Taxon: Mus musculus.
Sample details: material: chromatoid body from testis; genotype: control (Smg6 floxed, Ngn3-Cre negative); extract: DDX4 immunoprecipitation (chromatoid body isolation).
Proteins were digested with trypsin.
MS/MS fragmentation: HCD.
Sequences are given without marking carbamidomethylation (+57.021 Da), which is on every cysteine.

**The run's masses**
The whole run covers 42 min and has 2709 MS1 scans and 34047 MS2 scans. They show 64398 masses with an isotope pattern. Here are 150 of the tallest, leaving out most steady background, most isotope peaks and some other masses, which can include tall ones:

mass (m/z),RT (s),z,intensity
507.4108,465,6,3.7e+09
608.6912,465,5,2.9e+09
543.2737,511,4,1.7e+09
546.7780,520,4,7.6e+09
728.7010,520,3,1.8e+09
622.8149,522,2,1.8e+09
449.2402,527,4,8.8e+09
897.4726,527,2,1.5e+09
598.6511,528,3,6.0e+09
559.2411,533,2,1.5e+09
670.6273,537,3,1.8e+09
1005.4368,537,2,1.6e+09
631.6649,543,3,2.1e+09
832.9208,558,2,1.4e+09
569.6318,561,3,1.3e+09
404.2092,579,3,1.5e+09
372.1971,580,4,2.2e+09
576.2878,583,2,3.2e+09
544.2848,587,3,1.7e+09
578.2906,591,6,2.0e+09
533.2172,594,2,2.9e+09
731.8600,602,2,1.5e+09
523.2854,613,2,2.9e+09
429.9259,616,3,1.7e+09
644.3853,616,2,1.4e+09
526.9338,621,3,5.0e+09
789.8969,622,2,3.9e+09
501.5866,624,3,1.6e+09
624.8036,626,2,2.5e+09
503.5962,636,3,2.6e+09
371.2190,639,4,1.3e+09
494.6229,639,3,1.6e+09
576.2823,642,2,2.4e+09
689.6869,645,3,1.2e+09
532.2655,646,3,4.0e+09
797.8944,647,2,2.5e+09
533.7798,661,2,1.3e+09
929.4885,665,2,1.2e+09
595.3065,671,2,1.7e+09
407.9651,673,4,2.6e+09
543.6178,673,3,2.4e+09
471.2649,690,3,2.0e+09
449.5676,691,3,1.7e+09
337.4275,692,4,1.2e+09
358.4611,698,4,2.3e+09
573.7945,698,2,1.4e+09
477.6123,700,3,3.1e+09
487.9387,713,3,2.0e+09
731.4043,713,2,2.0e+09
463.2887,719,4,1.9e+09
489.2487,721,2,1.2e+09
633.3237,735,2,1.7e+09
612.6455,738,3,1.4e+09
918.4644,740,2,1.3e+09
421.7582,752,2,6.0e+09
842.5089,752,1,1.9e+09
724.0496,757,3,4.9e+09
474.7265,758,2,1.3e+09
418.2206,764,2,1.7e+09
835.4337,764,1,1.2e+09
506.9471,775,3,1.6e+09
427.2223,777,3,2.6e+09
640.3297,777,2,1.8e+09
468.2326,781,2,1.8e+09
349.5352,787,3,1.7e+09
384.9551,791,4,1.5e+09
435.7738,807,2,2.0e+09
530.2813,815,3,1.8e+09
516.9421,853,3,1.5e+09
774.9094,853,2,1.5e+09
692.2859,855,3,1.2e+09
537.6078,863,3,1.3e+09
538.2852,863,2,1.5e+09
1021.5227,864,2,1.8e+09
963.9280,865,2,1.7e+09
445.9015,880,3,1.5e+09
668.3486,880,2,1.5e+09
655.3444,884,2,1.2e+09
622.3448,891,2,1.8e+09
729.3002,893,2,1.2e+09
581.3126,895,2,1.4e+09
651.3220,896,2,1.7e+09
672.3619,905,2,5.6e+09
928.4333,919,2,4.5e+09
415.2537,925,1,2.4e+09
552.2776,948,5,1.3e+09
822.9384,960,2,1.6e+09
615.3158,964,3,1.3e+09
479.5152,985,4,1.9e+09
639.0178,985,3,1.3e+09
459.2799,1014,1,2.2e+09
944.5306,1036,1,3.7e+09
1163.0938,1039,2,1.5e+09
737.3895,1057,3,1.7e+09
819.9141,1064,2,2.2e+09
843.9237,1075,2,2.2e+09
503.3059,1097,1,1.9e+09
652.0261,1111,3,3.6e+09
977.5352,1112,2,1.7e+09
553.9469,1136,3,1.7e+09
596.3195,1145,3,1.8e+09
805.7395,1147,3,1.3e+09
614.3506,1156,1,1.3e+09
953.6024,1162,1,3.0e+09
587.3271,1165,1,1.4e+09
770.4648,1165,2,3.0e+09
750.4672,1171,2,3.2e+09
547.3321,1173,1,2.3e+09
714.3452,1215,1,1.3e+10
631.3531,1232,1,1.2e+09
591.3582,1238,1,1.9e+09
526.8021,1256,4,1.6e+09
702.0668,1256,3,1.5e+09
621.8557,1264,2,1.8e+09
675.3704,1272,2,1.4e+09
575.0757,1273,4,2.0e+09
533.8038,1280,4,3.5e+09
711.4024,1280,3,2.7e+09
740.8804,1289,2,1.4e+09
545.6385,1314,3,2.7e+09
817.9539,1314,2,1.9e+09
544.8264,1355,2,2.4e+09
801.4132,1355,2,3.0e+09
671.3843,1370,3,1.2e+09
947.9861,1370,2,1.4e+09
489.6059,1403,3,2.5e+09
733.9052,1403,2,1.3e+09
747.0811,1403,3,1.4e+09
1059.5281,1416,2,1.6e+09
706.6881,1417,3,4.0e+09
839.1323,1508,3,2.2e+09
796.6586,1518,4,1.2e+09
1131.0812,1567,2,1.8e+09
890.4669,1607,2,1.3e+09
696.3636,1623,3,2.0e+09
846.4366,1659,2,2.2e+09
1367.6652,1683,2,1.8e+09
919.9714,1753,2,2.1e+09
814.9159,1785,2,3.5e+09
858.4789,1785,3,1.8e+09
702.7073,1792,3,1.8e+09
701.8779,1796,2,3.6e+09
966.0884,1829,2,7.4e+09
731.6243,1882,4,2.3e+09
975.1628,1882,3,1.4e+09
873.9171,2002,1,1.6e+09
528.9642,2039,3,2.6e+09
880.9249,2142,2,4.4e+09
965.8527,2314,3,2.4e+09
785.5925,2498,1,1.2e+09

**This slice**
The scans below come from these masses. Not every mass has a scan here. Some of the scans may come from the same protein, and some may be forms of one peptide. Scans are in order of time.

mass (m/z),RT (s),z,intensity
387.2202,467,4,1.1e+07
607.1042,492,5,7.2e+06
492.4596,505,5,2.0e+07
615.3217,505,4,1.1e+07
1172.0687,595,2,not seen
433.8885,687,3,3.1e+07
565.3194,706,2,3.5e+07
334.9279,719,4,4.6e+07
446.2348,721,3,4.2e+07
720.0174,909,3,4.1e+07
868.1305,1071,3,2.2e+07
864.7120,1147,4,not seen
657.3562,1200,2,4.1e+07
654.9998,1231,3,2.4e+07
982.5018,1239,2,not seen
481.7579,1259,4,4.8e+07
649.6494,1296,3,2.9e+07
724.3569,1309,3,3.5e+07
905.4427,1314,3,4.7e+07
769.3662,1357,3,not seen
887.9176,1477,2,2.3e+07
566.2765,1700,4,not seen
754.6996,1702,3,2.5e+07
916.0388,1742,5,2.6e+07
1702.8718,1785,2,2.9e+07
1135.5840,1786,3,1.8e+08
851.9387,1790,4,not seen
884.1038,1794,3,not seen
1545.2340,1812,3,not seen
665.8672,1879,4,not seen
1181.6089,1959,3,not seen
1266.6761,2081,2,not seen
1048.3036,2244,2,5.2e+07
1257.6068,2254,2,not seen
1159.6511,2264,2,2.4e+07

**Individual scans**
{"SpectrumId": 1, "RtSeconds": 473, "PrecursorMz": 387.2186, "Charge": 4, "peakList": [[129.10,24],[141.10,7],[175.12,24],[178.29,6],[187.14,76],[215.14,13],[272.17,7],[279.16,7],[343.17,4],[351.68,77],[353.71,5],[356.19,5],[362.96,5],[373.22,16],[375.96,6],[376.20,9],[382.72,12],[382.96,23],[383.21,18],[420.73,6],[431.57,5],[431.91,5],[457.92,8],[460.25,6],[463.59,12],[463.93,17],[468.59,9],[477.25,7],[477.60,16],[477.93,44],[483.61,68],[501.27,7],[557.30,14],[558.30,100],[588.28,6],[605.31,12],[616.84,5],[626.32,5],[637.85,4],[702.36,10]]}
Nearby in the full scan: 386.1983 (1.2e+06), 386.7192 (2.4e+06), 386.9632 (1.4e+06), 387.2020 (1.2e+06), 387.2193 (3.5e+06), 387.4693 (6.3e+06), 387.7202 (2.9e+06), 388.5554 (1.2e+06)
Fragment matches:
y1 175.12
y2 272.17
y5++ 279.16
precursor-H2O++++ 382.72
precursor-NH3++++ 382.96
precursor-NH3++++ isotope 383.21
y4 460.25
y10-NH3++ 501.27
y5 557.30
Candidate: (ac)-MVLAAVPAPPPTSPR (0.75) or something else (0.25)

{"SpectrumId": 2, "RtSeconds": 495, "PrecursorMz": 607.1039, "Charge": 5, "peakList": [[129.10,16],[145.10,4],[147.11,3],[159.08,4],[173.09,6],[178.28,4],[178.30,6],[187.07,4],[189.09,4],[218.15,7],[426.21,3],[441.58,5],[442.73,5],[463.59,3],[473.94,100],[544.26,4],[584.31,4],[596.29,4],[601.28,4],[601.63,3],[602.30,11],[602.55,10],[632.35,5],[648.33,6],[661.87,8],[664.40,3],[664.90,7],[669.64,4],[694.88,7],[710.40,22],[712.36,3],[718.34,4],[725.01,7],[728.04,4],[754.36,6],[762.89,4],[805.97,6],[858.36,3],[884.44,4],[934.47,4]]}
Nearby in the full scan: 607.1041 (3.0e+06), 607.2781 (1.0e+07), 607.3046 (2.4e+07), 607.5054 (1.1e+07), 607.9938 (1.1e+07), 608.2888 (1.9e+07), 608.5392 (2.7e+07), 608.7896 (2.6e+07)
Fragment matches: nothing assigned
Candidate: unassigned

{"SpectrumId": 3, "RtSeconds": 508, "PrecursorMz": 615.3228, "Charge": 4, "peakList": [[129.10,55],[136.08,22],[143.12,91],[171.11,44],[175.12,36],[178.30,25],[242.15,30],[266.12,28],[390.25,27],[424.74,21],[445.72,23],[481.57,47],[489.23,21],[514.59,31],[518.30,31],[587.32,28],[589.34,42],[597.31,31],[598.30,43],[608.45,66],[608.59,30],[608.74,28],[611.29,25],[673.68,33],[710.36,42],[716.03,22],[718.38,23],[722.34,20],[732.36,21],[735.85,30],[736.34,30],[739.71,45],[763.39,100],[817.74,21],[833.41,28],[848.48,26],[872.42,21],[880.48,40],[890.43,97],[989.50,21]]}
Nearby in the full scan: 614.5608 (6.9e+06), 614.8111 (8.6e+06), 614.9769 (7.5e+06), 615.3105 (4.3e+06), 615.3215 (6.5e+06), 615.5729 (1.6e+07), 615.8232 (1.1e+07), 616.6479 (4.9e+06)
Fragment matches:
a2 143.12
b2 171.11
y1 175.12
b3 242.15
y8++ 424.74
y16+++ 587.32
y19+++ 716.03
y20+++ 739.71
y21+++ 763.39
y8 848.48
y16++ 880.48
Candidate: AVAAQEEPDKEGKEKPHVGVSPR (0.90)

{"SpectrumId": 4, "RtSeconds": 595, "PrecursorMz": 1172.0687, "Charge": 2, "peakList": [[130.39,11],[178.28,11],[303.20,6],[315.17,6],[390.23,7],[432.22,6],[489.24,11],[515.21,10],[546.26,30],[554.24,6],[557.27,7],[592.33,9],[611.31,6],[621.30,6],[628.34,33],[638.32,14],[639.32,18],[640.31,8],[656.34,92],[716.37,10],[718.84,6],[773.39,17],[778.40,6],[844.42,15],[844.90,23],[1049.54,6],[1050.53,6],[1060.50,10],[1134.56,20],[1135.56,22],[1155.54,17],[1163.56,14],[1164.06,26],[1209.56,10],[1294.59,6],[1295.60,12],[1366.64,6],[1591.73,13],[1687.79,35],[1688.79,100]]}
Fragment matches:
y3 303.20
b3 315.17
y4 390.23
int. PPQAC 554.24
b6 557.27
y6 592.33
a7 628.34
b7-H2O 638.32
b7-NH3 639.32
b7 656.34
y8 778.40
b11 1049.54
y12 1134.56
y12 isotope 1135.56
precursor-NH3++ 1163.56
precursor-NH3++ isotope 1164.06
b12 1209.56
y13 1294.59
y17 1687.79
Candidate: KGEQGGVPPQACPSTAGETTSGVK (0.90)

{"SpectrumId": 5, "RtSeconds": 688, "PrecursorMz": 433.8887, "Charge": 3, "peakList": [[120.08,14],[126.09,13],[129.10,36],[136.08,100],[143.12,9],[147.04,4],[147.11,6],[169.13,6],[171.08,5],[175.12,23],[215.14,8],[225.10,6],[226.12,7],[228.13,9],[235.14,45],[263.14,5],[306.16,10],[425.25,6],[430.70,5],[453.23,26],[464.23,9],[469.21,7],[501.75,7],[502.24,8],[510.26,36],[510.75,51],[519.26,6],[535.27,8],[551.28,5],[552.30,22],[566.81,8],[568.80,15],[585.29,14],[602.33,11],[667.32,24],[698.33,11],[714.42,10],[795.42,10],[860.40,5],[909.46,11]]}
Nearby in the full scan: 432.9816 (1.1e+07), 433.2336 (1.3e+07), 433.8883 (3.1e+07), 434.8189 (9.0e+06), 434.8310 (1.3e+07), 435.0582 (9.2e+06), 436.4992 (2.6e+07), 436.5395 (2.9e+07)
Fragment matches:
Imm-F 120.08
Imm-Y 136.08
y1 175.12
int. VQ 228.13
a2 235.14
b2 263.14
y2 306.16
y3 453.23
y8-H2O++ 510.26
y8-NH3++ 510.75
y8++ 519.26
y4-NH3 535.27
y4 552.30
y9++ 568.80
y5 667.32
y6 795.42
y7 909.46
Candidate: YVQNKDVFMR (0.99)

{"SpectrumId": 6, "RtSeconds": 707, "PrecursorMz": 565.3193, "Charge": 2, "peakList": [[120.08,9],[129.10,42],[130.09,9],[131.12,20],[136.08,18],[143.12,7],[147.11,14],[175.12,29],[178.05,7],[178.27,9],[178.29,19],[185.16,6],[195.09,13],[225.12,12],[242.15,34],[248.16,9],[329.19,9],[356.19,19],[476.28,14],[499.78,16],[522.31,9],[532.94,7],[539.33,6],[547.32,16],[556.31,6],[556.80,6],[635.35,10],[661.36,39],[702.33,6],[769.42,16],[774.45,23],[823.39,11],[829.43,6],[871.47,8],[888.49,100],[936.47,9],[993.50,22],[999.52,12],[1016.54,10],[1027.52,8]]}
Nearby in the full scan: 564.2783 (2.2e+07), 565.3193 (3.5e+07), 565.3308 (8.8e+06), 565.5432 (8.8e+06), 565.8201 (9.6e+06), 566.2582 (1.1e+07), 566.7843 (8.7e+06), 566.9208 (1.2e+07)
Fragment matches:
y1 175.12
b2-NH3 225.12
b2 242.15
b3 356.19
y4 476.28
y9-H2O++ 499.78
y5 547.32
precursor-H2O++ 556.31
precursor-NH3++ 556.80
y6 661.36
y7 774.45
y8-NH3 871.47
y8 888.49
y9-NH3 999.52
Candidate: IQNLNASTIR (0.99)

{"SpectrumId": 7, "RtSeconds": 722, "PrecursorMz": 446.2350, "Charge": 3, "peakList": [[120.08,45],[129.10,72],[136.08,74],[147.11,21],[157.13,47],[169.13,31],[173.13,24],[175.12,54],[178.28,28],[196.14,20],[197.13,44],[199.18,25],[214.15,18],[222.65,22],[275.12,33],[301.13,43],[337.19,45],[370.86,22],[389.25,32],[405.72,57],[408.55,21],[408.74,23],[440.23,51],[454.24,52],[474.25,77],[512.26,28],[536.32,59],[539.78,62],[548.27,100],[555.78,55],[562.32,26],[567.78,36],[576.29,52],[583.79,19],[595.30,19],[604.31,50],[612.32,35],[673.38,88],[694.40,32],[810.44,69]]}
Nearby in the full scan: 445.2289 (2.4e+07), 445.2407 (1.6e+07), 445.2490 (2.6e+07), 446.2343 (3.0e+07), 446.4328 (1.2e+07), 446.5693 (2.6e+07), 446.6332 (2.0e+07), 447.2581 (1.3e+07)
Fragment matches:
Imm-F 120.08
Imm-Y 136.08
y1 175.12
int. HH 275.12
int. YH 301.13
y5++ 337.19
y8+++ 370.86
y3 389.25
y6++ 405.72
y9+++ 408.55
precursor-H2O+++ 440.23
y7++ 474.25
y4 536.32
y8++ 555.78
y9++ 612.32
y5 673.38
y6 810.44
Candidate: (ac)-ALYHHHFITR (0.99)

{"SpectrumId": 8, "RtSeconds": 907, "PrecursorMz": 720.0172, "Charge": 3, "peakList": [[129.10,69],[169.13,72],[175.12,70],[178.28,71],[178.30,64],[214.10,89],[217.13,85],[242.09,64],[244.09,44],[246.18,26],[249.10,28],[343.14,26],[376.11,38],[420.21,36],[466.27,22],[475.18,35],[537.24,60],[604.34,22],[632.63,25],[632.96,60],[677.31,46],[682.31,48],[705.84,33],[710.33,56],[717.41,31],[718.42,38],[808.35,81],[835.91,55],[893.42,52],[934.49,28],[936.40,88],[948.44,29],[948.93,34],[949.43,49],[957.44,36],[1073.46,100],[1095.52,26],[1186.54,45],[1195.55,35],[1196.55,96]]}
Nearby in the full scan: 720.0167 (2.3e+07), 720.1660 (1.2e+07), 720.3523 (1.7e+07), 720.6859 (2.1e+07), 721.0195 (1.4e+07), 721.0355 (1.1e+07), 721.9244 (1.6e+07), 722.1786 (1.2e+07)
Fragment matches:
y1 175.12
a2 217.13
y4 420.21
y9++ 537.24
y6 677.31
y17+++ 682.31
y12-NH3++ 705.84
y7 808.35
y14++ 835.91
y15++ 893.42
y8 936.40
y16-H2O++ 948.44
y16++ 957.44
y9 1073.46
y10 1186.54
Candidate: IMQDKDQLIHQMQEGTSR (0.90)

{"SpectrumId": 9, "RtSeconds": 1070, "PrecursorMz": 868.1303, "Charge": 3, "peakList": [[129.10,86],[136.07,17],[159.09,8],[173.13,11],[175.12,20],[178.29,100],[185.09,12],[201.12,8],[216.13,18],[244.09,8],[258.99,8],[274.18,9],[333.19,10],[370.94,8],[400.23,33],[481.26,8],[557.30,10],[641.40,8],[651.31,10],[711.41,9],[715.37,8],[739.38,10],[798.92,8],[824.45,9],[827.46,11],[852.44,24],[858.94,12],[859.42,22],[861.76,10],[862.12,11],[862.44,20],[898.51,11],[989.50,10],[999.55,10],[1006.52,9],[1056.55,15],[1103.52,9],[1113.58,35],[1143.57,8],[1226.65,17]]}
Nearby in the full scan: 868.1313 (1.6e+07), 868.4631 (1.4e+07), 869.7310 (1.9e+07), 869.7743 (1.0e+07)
Fragment matches:
y1 175.12
b2 244.09
y4 400.23
y12++ 557.30
y6 641.40
b6 739.38
a7 824.45
y8 827.46
b7 852.44
precursor-NH3+++ 862.12
y9 898.51
b9-NH3 989.50
y10 999.55
b9 1006.52
y11 1056.55
y12 1113.58
b11-NH3 1143.57
y13 1226.65
Candidate: QDPIRELPGPGSQLGGTAGEKLPAGR picked at isotope +1 (0.90)

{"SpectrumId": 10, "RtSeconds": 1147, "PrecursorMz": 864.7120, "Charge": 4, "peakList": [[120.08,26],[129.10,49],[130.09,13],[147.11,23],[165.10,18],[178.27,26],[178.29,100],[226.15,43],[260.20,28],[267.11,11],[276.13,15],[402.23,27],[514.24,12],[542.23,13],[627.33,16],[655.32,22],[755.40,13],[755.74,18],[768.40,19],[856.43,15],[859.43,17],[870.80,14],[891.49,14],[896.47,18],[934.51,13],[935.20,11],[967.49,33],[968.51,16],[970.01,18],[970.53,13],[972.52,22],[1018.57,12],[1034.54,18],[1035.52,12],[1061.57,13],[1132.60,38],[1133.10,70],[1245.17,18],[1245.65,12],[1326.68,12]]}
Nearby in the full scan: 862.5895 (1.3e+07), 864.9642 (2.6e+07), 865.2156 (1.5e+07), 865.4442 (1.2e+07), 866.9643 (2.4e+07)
Fragment matches:
Imm-F 120.08
y1-H2O 129.10
y1-NH3 130.09
y1 147.11
y2 260.20
b2 276.13
a4 514.24
b4 542.23
b5 655.32
y20+++ 755.40
b6 768.40
b7 896.47
y16++ 934.51
b8 967.49
y17++ 970.01
y18++ 1034.54
y20++ 1132.60
y20++ isotope 1133.10
y22++ 1245.17
Candidate: FQEHIIQAPKPVEAIKRPSPDEPMTNLELK (0.90)

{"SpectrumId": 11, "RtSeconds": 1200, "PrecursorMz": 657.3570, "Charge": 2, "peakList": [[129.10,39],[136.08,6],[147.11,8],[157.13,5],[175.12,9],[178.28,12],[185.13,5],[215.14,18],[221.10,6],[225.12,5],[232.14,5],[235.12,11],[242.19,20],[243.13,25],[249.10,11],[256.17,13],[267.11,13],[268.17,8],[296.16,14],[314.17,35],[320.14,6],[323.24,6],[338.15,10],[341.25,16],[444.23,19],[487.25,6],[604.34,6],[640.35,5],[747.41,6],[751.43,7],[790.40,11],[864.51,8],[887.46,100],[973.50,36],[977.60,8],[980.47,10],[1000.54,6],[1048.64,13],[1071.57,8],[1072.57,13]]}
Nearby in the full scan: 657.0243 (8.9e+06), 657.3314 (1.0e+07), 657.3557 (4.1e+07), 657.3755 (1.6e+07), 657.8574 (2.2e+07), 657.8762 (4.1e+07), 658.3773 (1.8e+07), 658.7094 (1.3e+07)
Fragment matches:
int. LA-CO 157.13
y1 175.12
int. LA 185.13
a2 215.14
b2-H2O 225.12
b2 243.13
int. LPG 268.17
b3-H2O 296.16
b3 314.17
y8++ 444.23
y5 604.34
y7 790.40
y8 887.46
y9 1000.54
y10 1071.57
Candidate: ELALPGELTQSR (0.99)
Looks chimeric with: EHALLAYTLGVK [z=2] - y1 147.11, b2 267.11, b3 338.15, y7 751.43, y8 864.51, y9 977.60, y10 1048.64

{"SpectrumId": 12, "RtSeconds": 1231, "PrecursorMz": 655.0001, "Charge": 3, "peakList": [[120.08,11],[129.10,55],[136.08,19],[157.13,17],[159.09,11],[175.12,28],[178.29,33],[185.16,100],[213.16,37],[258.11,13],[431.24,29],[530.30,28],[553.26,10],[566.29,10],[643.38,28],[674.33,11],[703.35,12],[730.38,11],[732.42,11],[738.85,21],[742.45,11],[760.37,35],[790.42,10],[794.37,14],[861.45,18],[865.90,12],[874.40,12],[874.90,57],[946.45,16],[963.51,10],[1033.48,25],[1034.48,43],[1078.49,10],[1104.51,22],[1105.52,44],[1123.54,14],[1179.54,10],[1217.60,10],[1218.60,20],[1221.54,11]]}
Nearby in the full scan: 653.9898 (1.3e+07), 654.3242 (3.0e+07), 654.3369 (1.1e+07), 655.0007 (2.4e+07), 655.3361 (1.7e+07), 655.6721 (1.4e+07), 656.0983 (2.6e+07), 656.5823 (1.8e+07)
Fragment matches:
y1 175.12
y4 431.24
y5 530.30
y6 643.38
y7 742.45
b12 1221.54
Candidate: VAEAHDPDSVAEVLVGQAR (0.90)
Looks chimeric with: LVGSQEELASWGHEYVR [z=3] - b2 213.16, y4 566.29, y5 703.35, y6 760.37, y7 946.45, y8 1033.48, y9 1104.51, y10 1217.60

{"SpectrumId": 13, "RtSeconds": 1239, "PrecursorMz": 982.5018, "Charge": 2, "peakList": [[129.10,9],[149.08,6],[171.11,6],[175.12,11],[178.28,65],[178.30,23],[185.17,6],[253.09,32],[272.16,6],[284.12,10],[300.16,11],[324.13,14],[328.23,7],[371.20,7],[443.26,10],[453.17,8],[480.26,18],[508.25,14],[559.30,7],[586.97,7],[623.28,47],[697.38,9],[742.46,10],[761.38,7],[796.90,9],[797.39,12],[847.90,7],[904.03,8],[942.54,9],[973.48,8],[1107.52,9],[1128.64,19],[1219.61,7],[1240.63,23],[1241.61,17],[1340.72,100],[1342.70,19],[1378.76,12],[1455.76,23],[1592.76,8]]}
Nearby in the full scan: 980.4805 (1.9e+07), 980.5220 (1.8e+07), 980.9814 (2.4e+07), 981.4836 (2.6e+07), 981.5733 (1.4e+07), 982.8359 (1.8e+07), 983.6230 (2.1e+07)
Fragment matches:
b2 171.11
y1 175.12
int. HD 253.09
a3 272.16
b3 300.16
int. AHD 324.13
int. EAHD 453.17
a5 480.26
b5 508.25
b6 623.28
y7 742.46
y15++ 796.90
y9 942.54
precursor-NH3++ 973.48
y11 1128.64
y13 1340.72
Candidate: VAEAHDPDSVAEVLVGQAR picked at isotope +1 (0.99)

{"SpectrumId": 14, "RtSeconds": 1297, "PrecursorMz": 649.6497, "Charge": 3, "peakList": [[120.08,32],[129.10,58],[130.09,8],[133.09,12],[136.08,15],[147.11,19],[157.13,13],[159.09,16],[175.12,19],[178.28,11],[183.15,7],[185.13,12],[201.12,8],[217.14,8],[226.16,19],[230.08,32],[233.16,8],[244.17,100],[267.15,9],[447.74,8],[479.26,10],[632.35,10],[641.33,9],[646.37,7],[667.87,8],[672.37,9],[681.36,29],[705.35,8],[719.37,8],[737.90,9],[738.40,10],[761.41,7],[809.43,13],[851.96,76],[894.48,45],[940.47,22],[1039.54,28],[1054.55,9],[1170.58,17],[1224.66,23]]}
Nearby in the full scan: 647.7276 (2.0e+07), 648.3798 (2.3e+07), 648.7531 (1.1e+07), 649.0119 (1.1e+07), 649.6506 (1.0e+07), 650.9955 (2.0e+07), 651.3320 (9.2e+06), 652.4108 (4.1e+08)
Fragment matches:
Imm-F 120.08
y1 175.12
b2 230.08
y8++ 447.74
y8 894.48
Candidate: DNLSAGSFNFPSEGHLVR (0.60) or something else (0.40)

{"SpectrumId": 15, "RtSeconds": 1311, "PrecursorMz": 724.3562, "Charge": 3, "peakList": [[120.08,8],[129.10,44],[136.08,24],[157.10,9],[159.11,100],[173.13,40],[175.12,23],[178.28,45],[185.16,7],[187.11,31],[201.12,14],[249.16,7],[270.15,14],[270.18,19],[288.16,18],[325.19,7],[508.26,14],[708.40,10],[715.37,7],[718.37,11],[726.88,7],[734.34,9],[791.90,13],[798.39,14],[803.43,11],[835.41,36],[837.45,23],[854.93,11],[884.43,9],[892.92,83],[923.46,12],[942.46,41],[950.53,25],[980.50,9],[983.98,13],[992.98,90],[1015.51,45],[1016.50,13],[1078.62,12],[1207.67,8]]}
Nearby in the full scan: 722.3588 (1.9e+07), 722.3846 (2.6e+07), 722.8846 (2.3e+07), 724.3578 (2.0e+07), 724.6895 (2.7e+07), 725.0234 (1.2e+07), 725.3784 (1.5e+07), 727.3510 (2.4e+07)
Fragment matches:
Imm-Y 136.08
a2 159.11
int. VT-CO 173.13
y1 175.12
b2 187.11
int. VT 201.12
b3-H2O 270.15
b3 288.16
y5 708.40
y12++ 791.90
y13++ 835.41
y6 837.45
y14++ 892.92
y15++ 942.46
y7 950.53
y16-H2O++ 983.98
y16++ 992.98
y8 1078.62
y9 1207.67
Candidate: SVTVDSMDEEKIEEYLKR (0.99)

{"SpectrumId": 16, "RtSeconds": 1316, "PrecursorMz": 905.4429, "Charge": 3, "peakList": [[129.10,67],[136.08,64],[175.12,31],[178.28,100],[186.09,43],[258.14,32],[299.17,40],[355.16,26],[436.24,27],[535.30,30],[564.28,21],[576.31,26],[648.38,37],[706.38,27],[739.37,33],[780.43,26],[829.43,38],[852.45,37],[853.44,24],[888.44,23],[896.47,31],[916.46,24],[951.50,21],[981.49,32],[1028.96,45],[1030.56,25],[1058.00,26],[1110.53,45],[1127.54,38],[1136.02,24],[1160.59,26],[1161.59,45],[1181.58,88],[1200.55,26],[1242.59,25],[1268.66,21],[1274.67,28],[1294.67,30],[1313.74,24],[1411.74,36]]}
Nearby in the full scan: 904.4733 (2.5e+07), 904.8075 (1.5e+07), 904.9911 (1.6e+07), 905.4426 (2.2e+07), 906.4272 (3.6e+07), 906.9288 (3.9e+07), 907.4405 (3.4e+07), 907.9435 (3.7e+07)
Fragment matches:
Imm-Y 136.08
y1 175.12
b3 299.17
b4 436.24
b10++ 564.28
y5 576.31
y6 739.37
y7 852.45
b8-NH3 853.44
y8 981.49
y18++ 1058.00
y9 1110.53
b10 1127.54
y10 1181.58
y11 1294.67
Candidate: VAQHYASLQEYEIAEELYTKGDR picked at isotope +1 (0.99)

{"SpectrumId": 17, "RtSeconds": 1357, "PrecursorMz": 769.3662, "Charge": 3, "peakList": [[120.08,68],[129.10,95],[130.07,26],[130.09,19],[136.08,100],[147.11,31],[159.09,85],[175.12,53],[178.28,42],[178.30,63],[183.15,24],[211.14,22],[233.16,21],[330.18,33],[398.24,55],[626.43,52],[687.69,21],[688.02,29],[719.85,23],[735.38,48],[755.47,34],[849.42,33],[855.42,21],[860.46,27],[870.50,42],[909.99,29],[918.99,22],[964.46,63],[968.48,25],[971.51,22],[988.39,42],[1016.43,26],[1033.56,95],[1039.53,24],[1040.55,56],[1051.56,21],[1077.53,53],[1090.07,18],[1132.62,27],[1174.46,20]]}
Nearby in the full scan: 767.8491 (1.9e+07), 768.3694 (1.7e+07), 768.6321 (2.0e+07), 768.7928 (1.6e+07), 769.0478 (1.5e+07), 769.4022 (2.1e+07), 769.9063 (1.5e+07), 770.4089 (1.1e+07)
Fragment matches:
Imm-F 120.08
Imm-Y 136.08
Imm-W 159.09
y1 175.12
a2 233.16
y5 626.43
y6 755.47
y7 870.50
b8 988.39
y8 1033.56
y9 1132.62
b9 1174.46
Candidate: LFHEDGECWVYDEPLLKR (0.90)

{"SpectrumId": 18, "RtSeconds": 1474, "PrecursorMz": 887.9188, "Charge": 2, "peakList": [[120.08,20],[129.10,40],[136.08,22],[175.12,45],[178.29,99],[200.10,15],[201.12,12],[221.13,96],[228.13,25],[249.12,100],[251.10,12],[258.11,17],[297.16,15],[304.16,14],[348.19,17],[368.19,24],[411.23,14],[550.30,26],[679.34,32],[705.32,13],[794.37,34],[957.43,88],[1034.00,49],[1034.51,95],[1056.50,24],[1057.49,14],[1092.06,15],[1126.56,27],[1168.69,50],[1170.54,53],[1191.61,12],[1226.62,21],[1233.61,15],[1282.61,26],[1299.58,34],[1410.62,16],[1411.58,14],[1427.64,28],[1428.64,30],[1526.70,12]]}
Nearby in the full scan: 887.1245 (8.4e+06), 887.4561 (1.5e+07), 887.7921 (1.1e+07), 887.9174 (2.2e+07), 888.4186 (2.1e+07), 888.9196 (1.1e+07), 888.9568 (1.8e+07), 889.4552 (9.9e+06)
Fragment matches:
Imm-F 120.08
Imm-Y 136.08
y1 175.12
a2 221.13
int. VQ 228.13
b2 249.12
int. QE 258.11
y2 304.16
b3 348.19
y4 550.30
y5 679.34
y11-H2O++ 705.32
y6 794.37
y7 957.43
y8 1056.50
y9 1170.54
y10 1299.58
y11-NH3 1410.62
y11 1427.64
y11 isotope 1428.64
y12 1526.70
Candidate: TFVQENVYDEFVER (0.99)

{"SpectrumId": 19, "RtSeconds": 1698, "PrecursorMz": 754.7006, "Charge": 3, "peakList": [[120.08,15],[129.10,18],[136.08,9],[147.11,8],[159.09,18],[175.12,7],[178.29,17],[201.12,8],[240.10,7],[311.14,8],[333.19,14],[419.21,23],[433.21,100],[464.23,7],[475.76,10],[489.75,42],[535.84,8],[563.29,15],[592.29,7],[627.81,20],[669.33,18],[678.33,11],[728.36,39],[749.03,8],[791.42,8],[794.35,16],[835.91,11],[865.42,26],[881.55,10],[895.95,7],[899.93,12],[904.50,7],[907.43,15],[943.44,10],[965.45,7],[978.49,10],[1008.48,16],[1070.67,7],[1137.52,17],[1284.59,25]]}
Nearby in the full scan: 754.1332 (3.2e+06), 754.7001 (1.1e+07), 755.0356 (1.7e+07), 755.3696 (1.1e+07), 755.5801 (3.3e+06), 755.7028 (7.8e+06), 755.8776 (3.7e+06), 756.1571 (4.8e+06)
Fragment matches:
Imm-F 120.08
y1-H2O 129.10
y1 147.11
Imm-W 159.09
int. LS 201.12
y2 333.19
b7++ 433.21
y3 464.23
b8++ 489.75
b9++ 563.29
y4 592.29
b10++ 627.81
b11-H2O++ 669.33
b11++ 678.33
b6 728.36
y6 794.35
b14++ 835.91
b7 865.42
b15++ 899.93
y7 907.43
b16++ 965.45
b8 978.49
y8 1008.48
y9 1137.52
y10 1284.59
Candidate: LREEAEHLFETLSDQMWK (0.99)

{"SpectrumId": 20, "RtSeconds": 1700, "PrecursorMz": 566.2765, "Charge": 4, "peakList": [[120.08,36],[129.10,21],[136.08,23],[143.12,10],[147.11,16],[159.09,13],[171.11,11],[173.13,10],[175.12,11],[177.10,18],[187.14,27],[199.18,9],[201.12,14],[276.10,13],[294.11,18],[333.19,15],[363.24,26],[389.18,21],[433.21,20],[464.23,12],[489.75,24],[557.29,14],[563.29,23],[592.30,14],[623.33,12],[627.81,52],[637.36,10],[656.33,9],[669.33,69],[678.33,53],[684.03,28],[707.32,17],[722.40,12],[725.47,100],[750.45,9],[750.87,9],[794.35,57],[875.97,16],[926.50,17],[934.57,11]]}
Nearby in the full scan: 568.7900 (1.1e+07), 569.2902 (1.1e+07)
The same neutral mass as scan 19, in a different charge state and at about the same time. The peaks in common include scan 19's b9++, b10++, b11++, y1, y2, y3, y4 and y6.
Fragment matches:
Imm-F 120.08
y1-H2O 129.10
y1 147.11
Imm-W 159.09
int. LS-CO 173.13
int. LS 201.12
y2 333.19
b7++ 433.21
y3 464.23
b8++ 489.75
b9++ 563.29
y4 592.30
b10++ 627.81
b11-H2O++ 669.33
b11++ 678.33
y5 707.32
y6 794.35
Candidate: LREEAEHLFETLSDQMWK (0.99)

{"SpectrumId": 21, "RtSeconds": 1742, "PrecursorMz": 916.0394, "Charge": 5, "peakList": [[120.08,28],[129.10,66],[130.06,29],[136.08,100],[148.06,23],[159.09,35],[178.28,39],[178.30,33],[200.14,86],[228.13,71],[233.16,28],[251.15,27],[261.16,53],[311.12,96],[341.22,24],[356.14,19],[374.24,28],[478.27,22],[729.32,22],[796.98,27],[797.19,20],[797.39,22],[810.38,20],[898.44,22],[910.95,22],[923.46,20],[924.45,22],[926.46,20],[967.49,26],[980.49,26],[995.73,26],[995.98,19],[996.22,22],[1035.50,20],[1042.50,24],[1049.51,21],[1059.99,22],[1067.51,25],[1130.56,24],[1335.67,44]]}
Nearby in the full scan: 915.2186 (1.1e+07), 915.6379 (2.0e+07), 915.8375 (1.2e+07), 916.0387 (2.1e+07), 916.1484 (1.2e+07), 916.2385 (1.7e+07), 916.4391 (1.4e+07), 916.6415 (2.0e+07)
Fragment matches:
Imm-F 120.08
Imm-Y 136.08
y1 148.06
Imm-W 159.09
a2 200.14
b2 228.13
int. IH 251.15
y2 311.12
b3 341.22
int. PEE 356.14
b4 478.27
y11++ 729.32
y19+++ 810.38
b9 923.46
b18++ 980.49
Candidate: NIIHGSDSVESAEKEIHLWFKPEELIDYKSCAHDWVYE picked at isotope +2 (0.60) or something else (0.40)

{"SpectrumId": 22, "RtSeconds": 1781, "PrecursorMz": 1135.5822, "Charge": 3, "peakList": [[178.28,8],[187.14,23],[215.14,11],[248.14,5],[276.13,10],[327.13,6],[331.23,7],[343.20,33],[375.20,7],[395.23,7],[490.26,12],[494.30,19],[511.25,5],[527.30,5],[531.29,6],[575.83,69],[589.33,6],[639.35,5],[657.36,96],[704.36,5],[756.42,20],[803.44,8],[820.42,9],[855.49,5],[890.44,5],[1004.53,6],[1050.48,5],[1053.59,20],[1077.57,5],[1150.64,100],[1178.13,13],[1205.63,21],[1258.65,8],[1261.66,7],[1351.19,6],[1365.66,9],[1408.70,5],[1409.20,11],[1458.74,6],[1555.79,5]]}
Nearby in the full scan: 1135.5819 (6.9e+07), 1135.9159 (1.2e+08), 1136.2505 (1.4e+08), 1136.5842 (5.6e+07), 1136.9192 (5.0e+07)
Fragment matches:
a2 187.14
b2 215.14
int. QF-CO 248.14
int. QF 276.13
int. PGGD 327.13
y3 331.23
b3 343.20
int. QFV 375.20
int. PPTV 395.23
b4 490.26
int. PPTVV 494.30
int. PGGDLA 511.25
y11++ 527.30
int. PTGFK 531.29
y12++ 575.83
b5 589.33
y7-H2O 639.35
y7 657.36
b6 704.36
y8 756.42
y9 855.49
b7 890.44
y11 1053.59
y12 1150.64
y23++ 1178.13
y25++ 1351.19
y26++ 1408.70
y26++ isotope 1409.20
y15 1555.79
Candidate: TIQFVDWCPTGFKVGINYQPPTVVPGGDLAK (0.90)

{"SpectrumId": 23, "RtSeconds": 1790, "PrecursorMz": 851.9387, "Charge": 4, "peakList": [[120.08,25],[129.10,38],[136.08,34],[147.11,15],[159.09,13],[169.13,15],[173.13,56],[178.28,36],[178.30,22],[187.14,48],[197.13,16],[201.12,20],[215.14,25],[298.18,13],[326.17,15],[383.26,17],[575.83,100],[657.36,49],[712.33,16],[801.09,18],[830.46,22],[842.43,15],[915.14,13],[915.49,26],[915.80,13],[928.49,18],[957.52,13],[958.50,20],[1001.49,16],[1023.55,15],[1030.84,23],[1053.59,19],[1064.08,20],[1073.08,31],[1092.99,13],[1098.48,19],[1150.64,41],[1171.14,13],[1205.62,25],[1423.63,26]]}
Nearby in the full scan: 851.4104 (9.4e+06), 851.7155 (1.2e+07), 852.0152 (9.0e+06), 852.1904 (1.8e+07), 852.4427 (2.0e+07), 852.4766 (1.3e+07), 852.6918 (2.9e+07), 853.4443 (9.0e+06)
Same neutral mass as scan 22, at another charge and at about the same time. The peaks in common include that scan's b2, y7, y11, y12 and y12++.
Fragment matches:
Imm-F 120.08
y1-H2O 129.10
Imm-Y 136.08
y1 147.11
Imm-W 159.09
a2 187.14
b2-H2O 197.13
y2-NH3 201.12
b2 215.14
int. PTV 298.18
b3-NH3 326.17
y12++ 575.83
y7 657.36
y11 1053.59
y12 1150.64
Candidate: TIQFVDWCPTGFKVGINYQPPTVVPGGDLAK (0.60) or something else (0.40)

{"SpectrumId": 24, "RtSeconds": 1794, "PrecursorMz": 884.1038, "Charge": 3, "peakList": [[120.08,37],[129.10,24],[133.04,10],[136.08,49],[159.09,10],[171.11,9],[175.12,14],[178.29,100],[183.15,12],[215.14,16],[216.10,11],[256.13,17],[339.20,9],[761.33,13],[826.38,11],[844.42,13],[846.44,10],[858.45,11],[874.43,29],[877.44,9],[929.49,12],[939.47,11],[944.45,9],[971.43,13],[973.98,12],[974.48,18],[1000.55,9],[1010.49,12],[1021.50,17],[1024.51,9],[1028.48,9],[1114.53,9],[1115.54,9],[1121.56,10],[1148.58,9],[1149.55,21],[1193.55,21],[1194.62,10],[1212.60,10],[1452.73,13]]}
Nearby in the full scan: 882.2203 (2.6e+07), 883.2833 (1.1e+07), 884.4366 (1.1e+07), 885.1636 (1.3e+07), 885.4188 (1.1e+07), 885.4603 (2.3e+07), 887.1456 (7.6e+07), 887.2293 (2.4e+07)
Fragment matches:
Imm-F 120.08
Imm-Y 136.08
y1 175.12
int. PLQ 339.20
y7 826.38
y8 939.47
y17++ 973.98
y17++ isotope 974.48
y9 1010.49
y18++ 1024.51
y13 1452.73
Candidate: YTPLQTPYSFPTMLALAEEGQHR (0.90)

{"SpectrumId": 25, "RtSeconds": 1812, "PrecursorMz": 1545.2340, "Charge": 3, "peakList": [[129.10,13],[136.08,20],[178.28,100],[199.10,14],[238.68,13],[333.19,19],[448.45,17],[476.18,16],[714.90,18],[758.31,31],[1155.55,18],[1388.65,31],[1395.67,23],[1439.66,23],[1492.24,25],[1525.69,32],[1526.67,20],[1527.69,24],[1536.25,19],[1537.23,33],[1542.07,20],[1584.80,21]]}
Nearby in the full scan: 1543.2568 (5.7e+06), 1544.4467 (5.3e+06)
Fragment matches: nothing assigned
Candidate: unidentified

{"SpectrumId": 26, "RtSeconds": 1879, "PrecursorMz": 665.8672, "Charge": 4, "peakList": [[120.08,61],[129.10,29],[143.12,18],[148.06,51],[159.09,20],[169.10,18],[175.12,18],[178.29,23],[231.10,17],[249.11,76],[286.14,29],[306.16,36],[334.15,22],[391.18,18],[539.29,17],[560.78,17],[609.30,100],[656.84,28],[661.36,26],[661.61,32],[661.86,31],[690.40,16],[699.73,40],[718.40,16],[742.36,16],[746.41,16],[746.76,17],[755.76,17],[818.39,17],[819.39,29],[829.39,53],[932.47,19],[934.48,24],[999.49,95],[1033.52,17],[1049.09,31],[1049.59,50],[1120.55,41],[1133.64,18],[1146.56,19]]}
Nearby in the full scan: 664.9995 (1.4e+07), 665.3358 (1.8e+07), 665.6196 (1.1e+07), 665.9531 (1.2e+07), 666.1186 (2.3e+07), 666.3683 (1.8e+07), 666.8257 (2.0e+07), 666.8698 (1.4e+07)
Fragment matches:
Imm-F 120.08
y1 148.06
y2-H2O 231.10
y2 249.11
precursor-H2O++++ 661.36
precursor-NH3++++ 661.61
precursor-NH3++++ isotope 661.86
b19+++ 699.73
b21+++ 755.76
b19++ 1049.09
b19++ isotope 1049.59
Candidate: KATLVLSSLHDFKPELFGLPAFTE (0.60) or something else (0.40)

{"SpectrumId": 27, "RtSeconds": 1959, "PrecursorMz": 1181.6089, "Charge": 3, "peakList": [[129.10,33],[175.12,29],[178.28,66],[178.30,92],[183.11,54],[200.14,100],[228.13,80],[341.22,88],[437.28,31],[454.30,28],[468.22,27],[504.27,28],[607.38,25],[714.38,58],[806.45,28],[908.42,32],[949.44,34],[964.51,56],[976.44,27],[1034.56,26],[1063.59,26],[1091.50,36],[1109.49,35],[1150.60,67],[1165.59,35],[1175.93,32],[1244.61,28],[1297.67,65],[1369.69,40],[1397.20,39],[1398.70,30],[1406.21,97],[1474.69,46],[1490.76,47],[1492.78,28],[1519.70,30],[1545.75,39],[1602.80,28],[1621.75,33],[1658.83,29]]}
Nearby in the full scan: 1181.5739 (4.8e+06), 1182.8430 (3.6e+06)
Fragment matches:
y1-H2O 129.10
a2 200.14
b2 228.13
b3 341.22
b4-NH3 437.28
b4 454.30
y5 607.38
b6-H2O 714.38
y8 964.51
y9 1063.59
y10 1150.60
precursor-NH3+++ 1175.93
y11 1297.67
y25-H2O++ 1397.20
y25++ 1406.21
Candidate: QVLLYDPQVNSPKDFTEGTLFSVNQDFSLIK (0.90)

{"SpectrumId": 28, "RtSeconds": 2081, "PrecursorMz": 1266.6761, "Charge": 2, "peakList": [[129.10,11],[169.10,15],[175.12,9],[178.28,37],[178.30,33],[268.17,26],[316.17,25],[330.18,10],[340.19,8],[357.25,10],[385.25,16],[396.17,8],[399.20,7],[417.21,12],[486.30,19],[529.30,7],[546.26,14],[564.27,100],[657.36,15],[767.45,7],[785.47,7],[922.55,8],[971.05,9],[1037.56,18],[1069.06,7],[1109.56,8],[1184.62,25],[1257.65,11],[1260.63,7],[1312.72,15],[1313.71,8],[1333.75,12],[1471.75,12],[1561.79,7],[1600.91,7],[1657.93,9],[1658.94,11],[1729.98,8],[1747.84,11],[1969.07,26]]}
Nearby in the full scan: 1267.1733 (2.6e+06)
Fragment matches:
int. PA 169.10
b3-H2O 268.17
int. PAF 316.17
int. PEL 340.19
a4 357.25
b4 385.25
y3 396.17
int. PAFT 417.21
y5-H2O 546.26
y5 564.27
int. PELFGL 657.36
b8-H2O 767.45
b8 785.47
b9 922.55
b10 1037.56
b11 1184.62
precursor-H2O++ 1257.65
b12 1312.72
y15 1747.84
b18 1969.07
Candidate: ATLVLSSLHDFKPELFGLPAFTE (0.90)

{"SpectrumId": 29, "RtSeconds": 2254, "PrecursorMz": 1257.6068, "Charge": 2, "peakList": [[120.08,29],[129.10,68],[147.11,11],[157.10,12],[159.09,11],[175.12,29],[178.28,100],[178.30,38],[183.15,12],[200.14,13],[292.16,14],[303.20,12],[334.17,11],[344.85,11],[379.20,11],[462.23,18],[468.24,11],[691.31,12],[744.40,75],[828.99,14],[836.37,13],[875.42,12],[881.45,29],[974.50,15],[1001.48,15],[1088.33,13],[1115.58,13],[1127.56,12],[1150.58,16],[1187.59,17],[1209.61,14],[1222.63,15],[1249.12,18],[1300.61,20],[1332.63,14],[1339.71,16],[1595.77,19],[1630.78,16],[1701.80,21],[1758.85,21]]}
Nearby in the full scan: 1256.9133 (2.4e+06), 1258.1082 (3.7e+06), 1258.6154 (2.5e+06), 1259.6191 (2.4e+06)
Fragment matches:
Imm-F 120.08
y1 175.12
b5 462.23
y6 691.31
y8 875.42
y9 974.50
y15 1701.80
y16 1758.85
Candidate: SFLGGFFGPICEIDVALNDGETR (0.90)

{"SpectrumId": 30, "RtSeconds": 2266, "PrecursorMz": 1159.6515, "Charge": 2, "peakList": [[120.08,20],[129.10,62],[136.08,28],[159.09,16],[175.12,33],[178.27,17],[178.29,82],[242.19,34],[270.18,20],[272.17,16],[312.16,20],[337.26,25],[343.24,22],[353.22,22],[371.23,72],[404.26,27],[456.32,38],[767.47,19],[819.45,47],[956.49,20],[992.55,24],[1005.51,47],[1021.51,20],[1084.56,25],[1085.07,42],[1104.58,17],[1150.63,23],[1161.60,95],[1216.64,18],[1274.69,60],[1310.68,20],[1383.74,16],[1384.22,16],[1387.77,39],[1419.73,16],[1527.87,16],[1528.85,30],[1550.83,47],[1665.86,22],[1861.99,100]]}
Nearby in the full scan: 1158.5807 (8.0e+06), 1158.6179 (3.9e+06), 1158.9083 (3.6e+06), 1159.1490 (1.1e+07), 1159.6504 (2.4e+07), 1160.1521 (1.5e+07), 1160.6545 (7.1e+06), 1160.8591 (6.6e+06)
Fragment matches:
Imm-Y 136.08
y1 175.12
b2 242.19
int. LGV 270.18
int. PVD 312.16
b3-H2O 337.26
int. KLT 343.24
b4 456.32
b7 767.47
y7 819.45
y9 1005.51
y10 1104.58
precursor-NH3++ 1150.63
y11 1161.60
y12 1274.69
y13 1387.77
y14 1550.83
y15 1665.86
y17 1861.99
Candidate: LKLTPVDYLLGVADLTGELMR picked at isotope +1 (0.98)

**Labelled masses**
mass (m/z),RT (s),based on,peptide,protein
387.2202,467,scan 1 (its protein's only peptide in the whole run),(ac)-MVLAAVPAPPPTSPR (uncertain),"Htra2, if the peptide is right (rests on one peptide)"
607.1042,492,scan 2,unknown,-
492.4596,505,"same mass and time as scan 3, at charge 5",AVAAQEEPDKEGKEKPHVGVSPR,Rsbn1
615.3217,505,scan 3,AVAAQEEPDKEGKEKPHVGVSPR,Rsbn1
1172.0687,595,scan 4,KGEQGGVPPQACPSTAGETTSGVK,Eif2b4
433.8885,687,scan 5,YVQNKDVFMR,Cul5
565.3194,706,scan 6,IQNLNASTIR,Fbxw5
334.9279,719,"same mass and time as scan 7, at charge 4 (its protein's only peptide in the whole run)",(ac)-ALYHHHFITR,Ilf3 (rests on one peptide)
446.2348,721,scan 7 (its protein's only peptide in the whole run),(ac)-ALYHHHFITR,Ilf3 (rests on one peptide)
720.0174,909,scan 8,IMQDKDQLIHQMQEGTSR,Tekt5
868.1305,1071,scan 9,QDPIRELPGPGSQLGGTAGEKLPAGR picked at isotope +1,Eif2b4
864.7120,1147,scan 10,FQEHIIQAPKPVEAIKRPSPDEPMTNLELK,Chordc1
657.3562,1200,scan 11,ELALPGELTQSR,Vps26a
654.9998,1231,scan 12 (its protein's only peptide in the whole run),VAEAHDPDSVAEVLVGQAR,Ift172 (rests on one peptide)
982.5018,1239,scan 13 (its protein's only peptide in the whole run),VAEAHDPDSVAEVLVGQAR picked at isotope +1,Ift172 (rests on one peptide)
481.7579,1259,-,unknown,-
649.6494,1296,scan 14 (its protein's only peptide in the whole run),DNLSAGSFNFPSEGHLVR (uncertain),"Dnaaf9, if the peptide is right (rests on one peptide)"
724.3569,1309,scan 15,SVTVDSMDEEKIEEYLKR,Gtf2e2
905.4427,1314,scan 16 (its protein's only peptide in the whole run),VAQHYASLQEYEIAEELYTKGDR picked at isotope +1,Ift172 (rests on one peptide)
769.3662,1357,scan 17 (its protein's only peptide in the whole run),LFHEDGECWVYDEPLLKR,Osbpl9 (rests on one peptide)
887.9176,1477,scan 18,TFVQENVYDEFVER,Aldh2
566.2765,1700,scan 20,LREEAEHLFETLSDQMWK,Tekt5
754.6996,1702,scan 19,LREEAEHLFETLSDQMWK,Tekt5
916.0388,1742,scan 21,NIIHGSDSVESAEKEIHLWFKPEELIDYKSCAHDWVYE picked at isotope +2 (uncertain),"Nme2, if the peptide is right"
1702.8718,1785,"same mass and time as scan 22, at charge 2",TIQFVDWCPTGFKVGINYQPPTVVPGGDLAK,Tuba1a (or a close relative)
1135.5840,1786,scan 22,TIQFVDWCPTGFKVGINYQPPTVVPGGDLAK,Tuba1a (or a close relative)
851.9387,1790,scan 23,TIQFVDWCPTGFKVGINYQPPTVVPGGDLAK (uncertain),"Tuba1a (or a close relative), if the peptide is right"
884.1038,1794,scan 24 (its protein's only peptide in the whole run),YTPLQTPYSFPTMLALAEEGQHR,Ctc1 (rests on one peptide)
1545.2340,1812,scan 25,unknown,-
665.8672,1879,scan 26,KATLVLSSLHDFKPELFGLPAFTE (uncertain),"Pudp, if the peptide is right"
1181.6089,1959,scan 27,QVLLYDPQVNSPKDFTEGTLFSVNQDFSLIK,Cul5
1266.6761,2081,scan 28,ATLVLSSLHDFKPELFGLPAFTE,Pudp
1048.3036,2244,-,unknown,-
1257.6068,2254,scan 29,SFLGGFFGPICEIDVALNDGETR,Vps26a
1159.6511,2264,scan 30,LKLTPVDYLLGVADLTGELMR picked at isotope +1,Tsnax

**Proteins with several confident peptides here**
- Scans 4 and 9: 2 peptides of Translation initiation factor eIF2B subunit delta (Eif2b4, Q61749). These scans cover residues 70-95 and 119-142 of its 524 residues.
- Scans 5 and 27: 2 peptides of Cullin-5 (Cul5, Q9D5V5). These scans cover residues 443-452 and 646-676 of its 780 residues.
- Scans 8, 19 and 20: 2 peptides of Tektin-5 (Tekt5, G5E8A8). These scans cover residues 123-140 and 317-334 of its 557 residues.
- Scans 11 and 29: 2 peptides of Vacuolar protein sorting-associated protein 26A (Vps26a, P40336). These scans cover residues 2-24 and 94-105 of its 327 residues.
- Scans 12, 13 and 16: 2 peptides of Intraflagellar transport protein 172 homolog (Ift172, Q6VH22). These scans cover residues 918-940 and 1190-1208 of its 1749 residues.